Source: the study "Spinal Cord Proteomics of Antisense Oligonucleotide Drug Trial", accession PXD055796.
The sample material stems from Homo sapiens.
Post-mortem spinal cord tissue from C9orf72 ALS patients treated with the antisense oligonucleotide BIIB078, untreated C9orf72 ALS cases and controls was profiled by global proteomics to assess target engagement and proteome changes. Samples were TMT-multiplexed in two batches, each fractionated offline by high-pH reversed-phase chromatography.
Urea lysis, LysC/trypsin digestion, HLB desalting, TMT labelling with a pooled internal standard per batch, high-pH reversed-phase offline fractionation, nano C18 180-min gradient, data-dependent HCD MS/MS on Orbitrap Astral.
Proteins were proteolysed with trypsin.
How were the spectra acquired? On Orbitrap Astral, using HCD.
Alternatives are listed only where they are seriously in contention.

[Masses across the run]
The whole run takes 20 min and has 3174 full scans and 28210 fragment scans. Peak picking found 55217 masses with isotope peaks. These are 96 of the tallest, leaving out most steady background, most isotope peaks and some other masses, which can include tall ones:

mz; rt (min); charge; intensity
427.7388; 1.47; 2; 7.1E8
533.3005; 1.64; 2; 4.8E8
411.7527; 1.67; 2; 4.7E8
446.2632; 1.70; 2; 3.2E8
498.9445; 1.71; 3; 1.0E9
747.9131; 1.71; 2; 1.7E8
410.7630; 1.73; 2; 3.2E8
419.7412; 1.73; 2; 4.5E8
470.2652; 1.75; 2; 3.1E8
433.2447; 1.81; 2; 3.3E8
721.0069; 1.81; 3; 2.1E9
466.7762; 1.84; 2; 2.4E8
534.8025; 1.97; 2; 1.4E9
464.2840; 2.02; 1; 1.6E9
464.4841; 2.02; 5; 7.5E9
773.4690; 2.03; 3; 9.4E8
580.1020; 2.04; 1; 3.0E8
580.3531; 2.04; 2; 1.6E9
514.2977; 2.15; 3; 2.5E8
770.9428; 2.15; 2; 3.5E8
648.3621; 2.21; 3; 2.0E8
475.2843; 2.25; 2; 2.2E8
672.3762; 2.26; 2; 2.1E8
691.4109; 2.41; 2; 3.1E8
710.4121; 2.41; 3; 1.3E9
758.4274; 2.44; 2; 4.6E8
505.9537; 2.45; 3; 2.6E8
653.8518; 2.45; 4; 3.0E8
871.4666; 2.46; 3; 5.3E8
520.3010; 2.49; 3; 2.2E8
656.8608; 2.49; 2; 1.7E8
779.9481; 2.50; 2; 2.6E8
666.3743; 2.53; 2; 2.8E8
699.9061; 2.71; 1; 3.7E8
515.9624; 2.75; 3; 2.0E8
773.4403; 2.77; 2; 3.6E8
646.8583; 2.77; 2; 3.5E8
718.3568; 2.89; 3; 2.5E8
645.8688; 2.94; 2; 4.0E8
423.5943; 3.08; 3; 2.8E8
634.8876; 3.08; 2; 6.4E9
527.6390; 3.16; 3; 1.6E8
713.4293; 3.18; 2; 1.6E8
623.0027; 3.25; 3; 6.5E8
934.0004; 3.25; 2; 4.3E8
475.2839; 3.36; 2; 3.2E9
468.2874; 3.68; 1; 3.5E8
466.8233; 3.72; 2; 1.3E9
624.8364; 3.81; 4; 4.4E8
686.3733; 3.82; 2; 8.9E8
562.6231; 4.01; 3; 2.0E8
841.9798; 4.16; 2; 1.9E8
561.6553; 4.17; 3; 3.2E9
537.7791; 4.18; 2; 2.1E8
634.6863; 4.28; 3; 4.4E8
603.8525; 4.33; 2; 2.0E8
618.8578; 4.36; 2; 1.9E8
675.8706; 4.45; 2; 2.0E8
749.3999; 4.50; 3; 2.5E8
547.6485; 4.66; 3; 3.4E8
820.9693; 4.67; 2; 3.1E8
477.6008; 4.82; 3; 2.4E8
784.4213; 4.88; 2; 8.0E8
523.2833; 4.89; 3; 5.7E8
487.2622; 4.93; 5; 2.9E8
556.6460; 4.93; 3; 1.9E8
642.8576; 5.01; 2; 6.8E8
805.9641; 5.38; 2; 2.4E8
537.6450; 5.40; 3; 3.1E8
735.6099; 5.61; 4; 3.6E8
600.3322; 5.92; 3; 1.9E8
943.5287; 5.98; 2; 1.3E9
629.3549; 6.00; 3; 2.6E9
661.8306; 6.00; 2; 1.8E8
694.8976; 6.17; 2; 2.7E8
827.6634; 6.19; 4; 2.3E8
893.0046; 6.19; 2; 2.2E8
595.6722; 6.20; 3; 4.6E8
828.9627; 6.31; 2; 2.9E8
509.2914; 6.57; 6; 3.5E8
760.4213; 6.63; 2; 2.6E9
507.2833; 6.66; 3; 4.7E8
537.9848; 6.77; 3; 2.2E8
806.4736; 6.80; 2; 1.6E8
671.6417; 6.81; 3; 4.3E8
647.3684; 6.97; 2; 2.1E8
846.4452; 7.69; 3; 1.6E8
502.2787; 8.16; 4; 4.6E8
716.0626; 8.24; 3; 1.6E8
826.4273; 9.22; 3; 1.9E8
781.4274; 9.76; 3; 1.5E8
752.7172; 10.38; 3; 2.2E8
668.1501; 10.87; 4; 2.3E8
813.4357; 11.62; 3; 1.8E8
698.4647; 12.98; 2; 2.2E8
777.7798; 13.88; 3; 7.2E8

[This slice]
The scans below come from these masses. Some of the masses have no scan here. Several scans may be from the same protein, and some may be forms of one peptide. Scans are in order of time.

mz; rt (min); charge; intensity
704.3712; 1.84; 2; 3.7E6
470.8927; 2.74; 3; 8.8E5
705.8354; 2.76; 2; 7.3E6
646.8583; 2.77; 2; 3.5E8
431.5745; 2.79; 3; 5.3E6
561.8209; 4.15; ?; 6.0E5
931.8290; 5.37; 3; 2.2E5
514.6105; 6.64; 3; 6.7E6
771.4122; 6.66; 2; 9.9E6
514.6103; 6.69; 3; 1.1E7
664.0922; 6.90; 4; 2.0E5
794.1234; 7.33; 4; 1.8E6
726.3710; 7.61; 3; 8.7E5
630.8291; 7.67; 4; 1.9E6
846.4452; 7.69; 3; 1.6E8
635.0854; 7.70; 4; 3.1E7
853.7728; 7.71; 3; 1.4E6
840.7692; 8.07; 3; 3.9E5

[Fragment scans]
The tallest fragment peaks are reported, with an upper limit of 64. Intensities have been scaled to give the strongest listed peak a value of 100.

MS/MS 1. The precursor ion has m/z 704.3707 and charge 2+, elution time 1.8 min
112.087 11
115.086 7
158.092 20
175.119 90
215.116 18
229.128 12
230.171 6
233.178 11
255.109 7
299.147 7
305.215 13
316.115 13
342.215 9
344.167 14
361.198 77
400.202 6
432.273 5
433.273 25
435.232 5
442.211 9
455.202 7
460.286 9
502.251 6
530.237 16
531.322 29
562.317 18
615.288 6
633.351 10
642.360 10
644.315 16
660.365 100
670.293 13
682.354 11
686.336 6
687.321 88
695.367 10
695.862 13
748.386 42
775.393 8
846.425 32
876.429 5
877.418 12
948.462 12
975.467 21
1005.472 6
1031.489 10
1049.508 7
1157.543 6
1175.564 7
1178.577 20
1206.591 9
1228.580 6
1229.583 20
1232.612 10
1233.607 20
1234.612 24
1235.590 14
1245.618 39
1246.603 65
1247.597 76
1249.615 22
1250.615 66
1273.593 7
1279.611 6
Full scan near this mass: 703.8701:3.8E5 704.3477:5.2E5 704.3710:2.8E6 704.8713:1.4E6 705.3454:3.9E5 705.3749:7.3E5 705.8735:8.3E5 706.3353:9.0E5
Matches:
  [TMTpro]-QEADEATLAR (very strong)
Peak assignments: {"R-NH3 immonium": 112.087, "y1-NH3": 158.092, "y1": 175.119, "y2-NH3": 229.128, "tag ion": 305.215, "internal EAD": 316.115, "y3-NH3": 342.215, "b1": 433.273, "y4": 460.286, "y5": 531.322, "b2": 562.317, "b3": 633.351, "y6-H2O": 642.360, "y6": 660.365, "p-H2O 2+": 695.367, "p-NH3 2+": 695.862, "b4": 748.386, "y7": 775.393, "y8": 846.425, "b5": 877.418, "b6": 948.462, "y9": 975.467, "b7-H2O": 1031.489, "b7": 1049.508, "b9": 1233.607, "b9 iso1": 1234.612}

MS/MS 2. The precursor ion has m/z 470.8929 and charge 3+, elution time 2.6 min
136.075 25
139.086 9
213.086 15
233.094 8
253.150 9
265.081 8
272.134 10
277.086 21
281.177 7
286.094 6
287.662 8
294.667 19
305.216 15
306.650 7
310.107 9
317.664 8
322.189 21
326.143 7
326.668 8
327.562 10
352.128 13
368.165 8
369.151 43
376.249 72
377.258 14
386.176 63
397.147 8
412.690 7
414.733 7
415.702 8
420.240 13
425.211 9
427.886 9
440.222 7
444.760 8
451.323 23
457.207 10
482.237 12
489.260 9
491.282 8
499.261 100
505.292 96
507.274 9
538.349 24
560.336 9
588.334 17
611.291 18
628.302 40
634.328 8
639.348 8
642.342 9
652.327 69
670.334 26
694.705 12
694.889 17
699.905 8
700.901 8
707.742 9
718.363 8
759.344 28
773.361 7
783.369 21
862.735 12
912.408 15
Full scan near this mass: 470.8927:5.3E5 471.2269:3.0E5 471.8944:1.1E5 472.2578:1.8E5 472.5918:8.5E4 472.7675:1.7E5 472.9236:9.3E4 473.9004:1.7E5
Matches:
  [TMTpro]-AEM[Oxidation]MELND[Dehydrated]R (strong)
Peak assignments: {"y2": 272.134, "internal EM[Oxidation]": 277.086, "tag ion": 305.216, "y3-H2O": 368.165, "y3-NH3": 369.151, "b1": 376.249, "y3": 386.176, "y4-NH3": 482.237, "y4": 499.261, "b2": 505.292, "y5": 628.302, "b3": 652.327, "y6": 759.344, "b4": 783.369, "b5": 912.408}

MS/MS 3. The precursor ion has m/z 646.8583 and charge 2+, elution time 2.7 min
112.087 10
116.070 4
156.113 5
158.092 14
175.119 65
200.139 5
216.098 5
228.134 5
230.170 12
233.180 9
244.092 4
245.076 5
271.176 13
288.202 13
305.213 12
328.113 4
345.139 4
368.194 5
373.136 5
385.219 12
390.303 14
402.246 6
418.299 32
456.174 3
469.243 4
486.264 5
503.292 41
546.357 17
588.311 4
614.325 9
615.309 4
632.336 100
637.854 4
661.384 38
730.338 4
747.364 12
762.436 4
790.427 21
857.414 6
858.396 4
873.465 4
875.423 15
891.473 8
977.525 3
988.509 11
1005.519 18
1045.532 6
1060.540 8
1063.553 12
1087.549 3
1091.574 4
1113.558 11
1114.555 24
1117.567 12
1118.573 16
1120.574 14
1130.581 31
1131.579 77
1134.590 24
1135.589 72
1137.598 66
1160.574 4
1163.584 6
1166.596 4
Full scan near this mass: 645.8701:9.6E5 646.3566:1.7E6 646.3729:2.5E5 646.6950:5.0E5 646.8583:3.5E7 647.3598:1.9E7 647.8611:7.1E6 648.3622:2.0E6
Matches:
  [TMTpro]-LQDETNLR (very strong)
Peak assignments: {"R-NH3 immonium": 112.087, "y1-NH3": 158.092, "y1": 175.119, "internal NL-CO": 200.139, "internal TN": 216.098, "internal NL": 228.134, "internal QD": 244.092, "internal DE": 245.076, "y2-NH3": 271.176, "y2": 288.202, "tag ion": 305.213, "internal ETN": 345.139, "internal QDE": 373.136, "y3-NH3": 385.219, "a1": 390.303, "y3": 402.246, "b1": 418.299, "y4-NH3": 486.264, "y4": 503.292, "b2": 546.357, "y5-H2O": 614.325, "y5-NH3": 615.309, "y5": 632.336, "p-H2O 2+": 637.854, "b3": 661.384, "y6-NH3": 730.338, "y6": 747.364, "a4": 762.436, "b4": 790.427, "y7-H2O": 857.414, "y7-NH3": 858.396, "b5-H2O": 873.465, "y7": 875.423, "b5": 891.473, "a6": 977.525, "b6": 1005.519}

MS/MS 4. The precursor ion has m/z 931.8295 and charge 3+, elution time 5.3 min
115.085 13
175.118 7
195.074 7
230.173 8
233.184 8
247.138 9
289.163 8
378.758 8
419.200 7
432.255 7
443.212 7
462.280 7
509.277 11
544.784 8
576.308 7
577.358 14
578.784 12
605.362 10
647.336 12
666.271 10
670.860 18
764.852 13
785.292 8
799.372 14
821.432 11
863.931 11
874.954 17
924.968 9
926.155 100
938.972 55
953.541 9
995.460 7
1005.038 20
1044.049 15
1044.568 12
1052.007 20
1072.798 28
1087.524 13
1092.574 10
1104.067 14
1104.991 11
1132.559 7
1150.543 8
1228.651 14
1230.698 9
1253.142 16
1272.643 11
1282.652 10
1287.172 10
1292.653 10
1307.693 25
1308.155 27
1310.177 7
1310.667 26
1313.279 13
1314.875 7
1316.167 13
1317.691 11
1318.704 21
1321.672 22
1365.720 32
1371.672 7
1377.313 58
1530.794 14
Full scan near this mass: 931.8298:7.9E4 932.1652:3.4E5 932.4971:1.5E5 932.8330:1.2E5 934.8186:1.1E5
Matches:
  QK[TMTpro]LQDETNLRLEAENNLAAYR (weak)
Peak assignments: {"y1": 175.118, "internal LEAE": 443.212, "y5-NH3": 576.308, "y7": 821.432, "p-NH3 3+": 926.155, "y16 2+": 938.972, "b15 2+": 1044.049, "y18-NH3 2+": 1052.007, "y10": 1150.543, "b19 2+": 1228.651, "b20 2+": 1310.177}

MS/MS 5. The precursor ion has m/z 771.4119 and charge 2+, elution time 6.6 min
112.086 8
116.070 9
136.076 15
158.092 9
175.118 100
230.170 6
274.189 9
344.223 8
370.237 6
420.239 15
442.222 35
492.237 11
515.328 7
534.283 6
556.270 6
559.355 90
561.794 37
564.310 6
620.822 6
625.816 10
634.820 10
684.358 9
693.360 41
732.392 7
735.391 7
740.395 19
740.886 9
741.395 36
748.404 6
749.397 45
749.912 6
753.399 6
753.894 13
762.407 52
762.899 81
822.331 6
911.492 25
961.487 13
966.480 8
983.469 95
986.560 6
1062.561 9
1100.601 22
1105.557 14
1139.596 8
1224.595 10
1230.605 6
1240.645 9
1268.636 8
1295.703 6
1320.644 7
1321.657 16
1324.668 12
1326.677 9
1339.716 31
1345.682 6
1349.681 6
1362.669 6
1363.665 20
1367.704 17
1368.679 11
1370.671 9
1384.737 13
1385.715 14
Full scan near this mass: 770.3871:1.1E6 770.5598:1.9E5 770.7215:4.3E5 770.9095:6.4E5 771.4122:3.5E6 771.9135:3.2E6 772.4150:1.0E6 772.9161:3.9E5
Matches:
  [TMTpro]-DNLAQDLATVR with a sodium ion in place of a proton (+21.982 Da) (unlocalised) (strong)
Peak assignments: {"R-NH3 immonium": 112.086, "y1-NH3": 158.092, "y1": 175.118, "y2": 274.189, "b1": 442.222, "b2": 556.270, "y5": 559.355, "p-H2O 2+": 762.407, "p-NH3 2+": 762.899, "b6": 983.469, "y9": 986.560, "y10": 1100.601, "a9": 1240.645, "b9": 1268.636, "a10": 1339.716, "b10": 1367.704}

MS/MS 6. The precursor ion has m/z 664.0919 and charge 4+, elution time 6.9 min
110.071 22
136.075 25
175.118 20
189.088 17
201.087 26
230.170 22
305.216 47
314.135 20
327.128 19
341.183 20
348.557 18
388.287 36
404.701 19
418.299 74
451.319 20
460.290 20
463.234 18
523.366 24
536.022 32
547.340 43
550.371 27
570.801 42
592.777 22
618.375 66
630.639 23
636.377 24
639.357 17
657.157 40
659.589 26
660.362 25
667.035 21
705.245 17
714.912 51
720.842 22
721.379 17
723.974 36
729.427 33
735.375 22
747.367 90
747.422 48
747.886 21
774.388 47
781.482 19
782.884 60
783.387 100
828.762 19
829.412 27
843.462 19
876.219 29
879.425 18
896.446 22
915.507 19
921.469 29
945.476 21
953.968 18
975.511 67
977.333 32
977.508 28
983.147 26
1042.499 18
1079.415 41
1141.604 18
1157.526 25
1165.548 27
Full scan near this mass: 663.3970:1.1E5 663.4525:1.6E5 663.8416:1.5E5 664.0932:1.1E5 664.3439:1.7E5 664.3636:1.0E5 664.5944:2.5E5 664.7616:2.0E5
Matches:
  [TMTpro]-LEAENNLAAYRQEADEATLAR isolated at M+1 (very strong)
Peak assignments: {"Y immonium": 136.075, "y1": 175.118, "b1": 418.299, "y4": 460.290, "b2": 547.340, "b3": 618.375, "p-NH3 4+": 659.589, "y6": 660.362, "y13 2+": 747.367, "b4": 747.422, "y14 2+": 782.884, "y14 2+ iso1": 783.387, "y8-NH3": 829.412, "b5-H2O": 843.462, "y16 2+": 896.446, "b6": 975.511, "b8-H2O": 1141.604}

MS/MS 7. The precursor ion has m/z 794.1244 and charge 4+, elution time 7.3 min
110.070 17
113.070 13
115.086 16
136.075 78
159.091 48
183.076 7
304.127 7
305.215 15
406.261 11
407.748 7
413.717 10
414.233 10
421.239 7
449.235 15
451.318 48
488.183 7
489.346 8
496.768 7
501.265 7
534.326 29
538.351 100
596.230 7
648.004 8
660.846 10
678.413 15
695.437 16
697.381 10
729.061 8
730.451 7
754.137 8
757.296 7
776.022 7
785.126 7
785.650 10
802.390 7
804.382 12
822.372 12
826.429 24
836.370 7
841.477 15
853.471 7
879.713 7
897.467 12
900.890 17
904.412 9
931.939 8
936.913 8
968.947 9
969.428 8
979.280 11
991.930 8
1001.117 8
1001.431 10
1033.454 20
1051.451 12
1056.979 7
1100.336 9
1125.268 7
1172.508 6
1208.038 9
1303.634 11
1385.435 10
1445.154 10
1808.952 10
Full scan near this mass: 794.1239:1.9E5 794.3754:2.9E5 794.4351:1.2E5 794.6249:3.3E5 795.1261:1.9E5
Matches:
  [TMTpro]-TQYEAM[Oxidation]ASSN[Deamidated]MHEAEEWYRSK[TMTpro] (very weak)
  [TMTpro]-TQYEAM[Oxidation]ASSNMHEAEEWYRSK[TMTpro] isolated at M+1 (very weak)
  [TMTpro]-TQYEAMASSNM[Oxidation]HEAEEWYRSK[TMTpro] isolated at M+1 (very weak)
Peak assignments for the leading candidate: {"H immonium": 110.070, "Y immonium": 136.075, "W immonium": 159.091, "tag ion": 305.215, "b1": 406.261, "y1": 451.318, "y9 3+": 501.265, "b2": 534.326, "y2": 538.351, "b3": 697.381, "b4": 826.429, "b5": 897.467, "b14 2+": 936.913, "b15 2+": 1001.431, "y15-NH3 2+": 1056.979}

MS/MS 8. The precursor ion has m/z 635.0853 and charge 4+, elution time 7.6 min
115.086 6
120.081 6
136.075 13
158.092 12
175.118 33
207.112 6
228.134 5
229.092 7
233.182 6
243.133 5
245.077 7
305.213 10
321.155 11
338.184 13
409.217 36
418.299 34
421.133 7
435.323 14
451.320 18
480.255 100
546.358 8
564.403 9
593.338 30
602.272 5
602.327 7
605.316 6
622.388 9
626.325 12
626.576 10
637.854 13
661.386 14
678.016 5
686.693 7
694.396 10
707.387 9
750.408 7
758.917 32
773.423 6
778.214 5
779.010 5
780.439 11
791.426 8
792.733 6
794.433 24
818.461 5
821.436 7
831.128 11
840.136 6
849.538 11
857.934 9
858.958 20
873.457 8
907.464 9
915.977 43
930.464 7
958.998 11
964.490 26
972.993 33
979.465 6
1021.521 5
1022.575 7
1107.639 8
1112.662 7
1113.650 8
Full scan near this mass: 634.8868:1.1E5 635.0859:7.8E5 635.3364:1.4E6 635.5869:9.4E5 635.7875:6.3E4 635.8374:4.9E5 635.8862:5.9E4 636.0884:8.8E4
Relative to scan 3, this peptide measures about 1244.61 Da heavier. Shared peaks include scan 3's b1, b2, b3 and y1.
Matches:
  [TMTpro]-LQDETNLRLEAENNLAAYR (very strong)
Peak assignments: {"Y immonium": 136.075, "y1-NH3": 158.092, "y1": 175.118, "internal NL": 228.134, "internal NN": 229.092, "internal LE": 243.133, "internal DE": 245.077, "tag ion": 305.213, "y2-NH3": 321.155, "y2": 338.184, "y3": 409.217, "b1": 418.299, "y4": 480.255, "b2": 546.358, "y5": 593.338, "y16 3+": 626.325, "b8 2+": 637.854, "b3": 661.386, "b9 2+": 694.396, "y6": 707.387, "b10-NH3 2+": 750.408, "b10 2+": 758.917, "b11 2+": 794.433, "y7": 821.436, "b12 2+": 858.958, "b5-H2O": 873.457, "b13-NH3 2+": 907.464, "b13 2+": 915.977, "y16-NH3 2+": 930.464, "b14-NH3 2+": 964.490, "b14 2+": 972.993, "y9": 1021.521}

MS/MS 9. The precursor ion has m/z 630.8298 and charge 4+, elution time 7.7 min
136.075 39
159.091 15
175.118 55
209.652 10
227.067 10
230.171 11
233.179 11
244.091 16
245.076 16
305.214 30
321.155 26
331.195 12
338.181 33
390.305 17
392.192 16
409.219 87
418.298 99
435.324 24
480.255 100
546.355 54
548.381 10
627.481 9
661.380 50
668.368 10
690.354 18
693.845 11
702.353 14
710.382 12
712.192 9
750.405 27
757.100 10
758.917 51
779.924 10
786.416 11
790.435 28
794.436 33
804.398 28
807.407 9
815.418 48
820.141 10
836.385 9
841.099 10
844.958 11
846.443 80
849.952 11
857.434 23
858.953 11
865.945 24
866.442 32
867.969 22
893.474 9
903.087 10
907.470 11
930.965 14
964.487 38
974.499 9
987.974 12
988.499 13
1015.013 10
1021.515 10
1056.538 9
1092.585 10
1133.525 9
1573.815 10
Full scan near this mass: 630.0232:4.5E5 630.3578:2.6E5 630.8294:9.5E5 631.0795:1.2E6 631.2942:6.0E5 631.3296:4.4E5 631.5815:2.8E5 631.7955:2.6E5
Matches:
  [TMTpro]-LQDETNLRLEAENN[Ammonia-loss]LAAYR (weak)
  [TMTpro]-LQDETNLRLEAEN[Ammonia-loss]NLAAYR (very weak)
Peak assignments for the leading candidate: {"Y immonium": 136.075, "y1": 175.118, "internal DE-H2O": 227.067, "internal QD": 244.091, "internal DE": 245.076, "tag ion": 305.214, "y2-NH3": 321.155, "y2": 338.181, "a1": 390.305, "y3-NH3": 392.192, "y3": 409.219, "b1": 418.298, "y4": 480.255, "b2": 546.355, "b3": 661.380, "y6": 690.354, "b10-NH3 2+": 750.405, "b10 2+": 758.917, "b11 2+": 794.436, "y7": 804.398, "y14 2+": 815.418, "b12-H2O 2+": 849.952, "y15-NH3 2+": 857.434, "b12 2+": 858.953, "y15 2+": 865.945, "y15 2+ iso1": 866.442, "b13-NH3 2+": 907.470, "b14 2+": 964.487, "y17 2+": 987.974, "b16 2+": 1056.538, "y10": 1133.525}

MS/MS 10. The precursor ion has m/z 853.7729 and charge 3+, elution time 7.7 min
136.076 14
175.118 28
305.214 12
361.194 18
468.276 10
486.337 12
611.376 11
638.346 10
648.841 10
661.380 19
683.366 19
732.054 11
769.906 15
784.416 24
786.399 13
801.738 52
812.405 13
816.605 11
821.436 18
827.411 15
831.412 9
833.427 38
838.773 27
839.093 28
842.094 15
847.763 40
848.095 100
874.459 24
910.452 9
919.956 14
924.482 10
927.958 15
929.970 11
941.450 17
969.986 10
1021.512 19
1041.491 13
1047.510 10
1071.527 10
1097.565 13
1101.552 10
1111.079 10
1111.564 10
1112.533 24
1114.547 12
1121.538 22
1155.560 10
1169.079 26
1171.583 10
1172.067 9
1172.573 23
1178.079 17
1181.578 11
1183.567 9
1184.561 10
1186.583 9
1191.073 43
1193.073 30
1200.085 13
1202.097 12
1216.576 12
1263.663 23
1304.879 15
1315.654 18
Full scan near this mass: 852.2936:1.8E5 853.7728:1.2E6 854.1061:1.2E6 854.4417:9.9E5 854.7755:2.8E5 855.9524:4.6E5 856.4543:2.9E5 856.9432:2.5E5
Matches:
  [TMTpro]-LQDETNLRLEAENNLAAYR, carrying a sodium ion in place of a proton (+21.982 Da) at an undetermined site (weak)
Peak assignments: {"Y immonium": 136.076, "y1": 175.118, "tag ion": 305.214, "b8 2+": 648.841, "b3": 661.380, "b10 2+": 769.906, "b4": 812.405, "y7": 821.436, "p-H2O 3+": 847.763, "p-NH3 3+": 848.095, "y15 2+": 874.459, "y16-NH3 2+": 941.450, "y9": 1021.512, "y18 2+": 1071.527, "b17 2+": 1111.564}

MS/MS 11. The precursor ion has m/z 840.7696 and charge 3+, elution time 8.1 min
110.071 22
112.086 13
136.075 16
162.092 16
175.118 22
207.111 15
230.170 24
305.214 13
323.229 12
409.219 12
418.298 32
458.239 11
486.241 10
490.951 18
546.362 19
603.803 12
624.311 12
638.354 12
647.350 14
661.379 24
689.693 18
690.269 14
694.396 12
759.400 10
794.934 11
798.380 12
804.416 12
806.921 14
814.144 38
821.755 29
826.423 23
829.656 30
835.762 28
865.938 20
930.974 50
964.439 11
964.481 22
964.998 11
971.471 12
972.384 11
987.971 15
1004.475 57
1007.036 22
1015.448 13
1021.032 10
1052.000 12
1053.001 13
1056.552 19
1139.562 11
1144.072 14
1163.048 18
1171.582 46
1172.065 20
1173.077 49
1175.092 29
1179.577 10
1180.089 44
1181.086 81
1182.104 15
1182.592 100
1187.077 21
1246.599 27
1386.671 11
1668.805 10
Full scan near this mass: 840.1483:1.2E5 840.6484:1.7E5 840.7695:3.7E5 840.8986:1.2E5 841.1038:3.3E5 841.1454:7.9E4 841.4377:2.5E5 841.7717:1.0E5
Matches:
  [TMTpro]-LQDETNLRLEAENN[Ammonia-loss]LAAYR (very weak)
  [TMTpro]-LQDETNLRLEAEN[Ammonia-loss]NLAAYR (very weak)
Peak assignments for the leading candidate: {"R-NH3 immonium": 112.086, "Y immonium": 136.075, "y1": 175.118, "tag ion": 305.214, "y3": 409.219, "b1": 418.298, "b2": 546.362, "b3": 661.379, "b9 2+": 694.396, "y15 2+": 865.938, "b14 2+": 964.481, "y17 2+": 987.971, "y9": 1004.475, "b15 2+": 1021.032, "y18 2+": 1052.000, "b16 2+": 1056.552, "y11": 1246.599}

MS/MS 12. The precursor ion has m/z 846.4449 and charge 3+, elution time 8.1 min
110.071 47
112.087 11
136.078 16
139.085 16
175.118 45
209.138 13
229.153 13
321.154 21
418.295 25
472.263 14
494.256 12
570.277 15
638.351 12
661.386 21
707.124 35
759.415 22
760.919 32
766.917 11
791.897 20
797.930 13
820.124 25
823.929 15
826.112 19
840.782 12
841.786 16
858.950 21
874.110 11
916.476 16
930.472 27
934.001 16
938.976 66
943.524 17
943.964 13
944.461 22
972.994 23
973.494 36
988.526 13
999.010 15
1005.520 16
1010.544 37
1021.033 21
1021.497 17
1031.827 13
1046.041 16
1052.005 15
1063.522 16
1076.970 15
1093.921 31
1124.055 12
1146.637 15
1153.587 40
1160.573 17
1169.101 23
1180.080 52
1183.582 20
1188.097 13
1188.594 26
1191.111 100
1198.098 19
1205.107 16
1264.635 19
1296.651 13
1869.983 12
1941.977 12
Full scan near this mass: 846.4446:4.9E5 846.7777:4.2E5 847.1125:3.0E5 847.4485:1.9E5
Same neutral mass as scan 8, at another charge and at about the same time. Recurring here: that scan's b1, b3, b12 2+, b14 2+ and y1.
Matches:
  [TMTpro]-LQDETNLRLEAENNLAAYR (strong)
Peak assignments: {"R-NH3 immonium": 112.087, "Y immonium": 136.078, "y1": 175.118, "y2-NH3": 321.154, "b1": 418.295, "b3": 661.386, "y13 2+": 766.917, "y14 2+": 823.929, "p-NH3 3+": 840.782, "b12 2+": 858.950, "y16-NH3 2+": 930.472, "y16 2+": 938.976, "b14 2+": 972.994, "b14 2+ iso1": 973.494, "b6": 1005.520, "b15-NH3 2+": 1021.033, "y9": 1021.497, "y18-NH3 2+": 1052.005}

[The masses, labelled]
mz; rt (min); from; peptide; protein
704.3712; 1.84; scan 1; [TMTpro]-QEADEATLAR; GFAP
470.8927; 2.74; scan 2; [TMTpro]-AEM[Oxidation]MELND[Dehydrated]R; GFAP
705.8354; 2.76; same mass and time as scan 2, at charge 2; [TMTpro]-AEM[Oxidation]MELND[Dehydrated]R; GFAP
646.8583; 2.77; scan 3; [TMTpro]-LQDETNLR; GFAP
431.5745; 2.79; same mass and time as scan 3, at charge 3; [TMTpro]-LQDETNLR; GFAP
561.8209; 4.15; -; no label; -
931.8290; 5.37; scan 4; QK[TMTpro]LQDETNLRLEAENNLAAYR (uncertain); GFAP, if the peptide is right
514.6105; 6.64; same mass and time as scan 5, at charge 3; [TMTpro]-DNLAQDLATVR, carrying a sodium ion in place of a proton (+21.982 Da) at an undetermined site; GFAP
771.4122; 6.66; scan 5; [TMTpro]-DNLAQDLATVR, carrying a sodium ion in place of a proton (+21.982 Da) at an undetermined site; GFAP
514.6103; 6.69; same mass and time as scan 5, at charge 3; [TMTpro]-DNLAQDLATVR + a sodium ion in place of a proton (+21.982 Da) (site open); GFAP
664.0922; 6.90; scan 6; [TMTpro]-LEAENNLAAYRQEADEATLAR isolated at M+1; GFAP
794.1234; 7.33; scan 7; [TMTpro]-TQYEAM[Oxidation]ASSN[Deamidated]MHEAEEWYRSK[TMTpro] (only a guess); GFAP, if the peptide is right
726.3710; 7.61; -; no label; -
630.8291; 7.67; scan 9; [TMTpro]-LQDETNLRLEAENN[Ammonia-loss]LAAYR (only a guess); GFAP, if the peptide is right
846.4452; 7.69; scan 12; [TMTpro]-LQDETNLRLEAENNLAAYR; GFAP
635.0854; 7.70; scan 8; [TMTpro]-LQDETNLRLEAENNLAAYR; GFAP
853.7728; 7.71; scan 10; [TMTpro]-LQDETNLRLEAENNLAAYR + a sodium ion in place of a proton (+21.982 Da) (site open) (only a guess); GFAP, if the peptide is right
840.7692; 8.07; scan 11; [TMTpro]-LQDETNLRLEAENN[Ammonia-loss]LAAYR (only a guess); GFAP, if the peptide is right

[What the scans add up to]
- Scans 1, 2, 3, 5, 6, 8 and 12: 6 peptides of Glial fibrillary acidic protein (GFAP, P14136). These scans cover residues 71-79, 142-152 and 155-183 of its 432 residues. Scans 4, 7, 9, 10 and 11 may belong here too.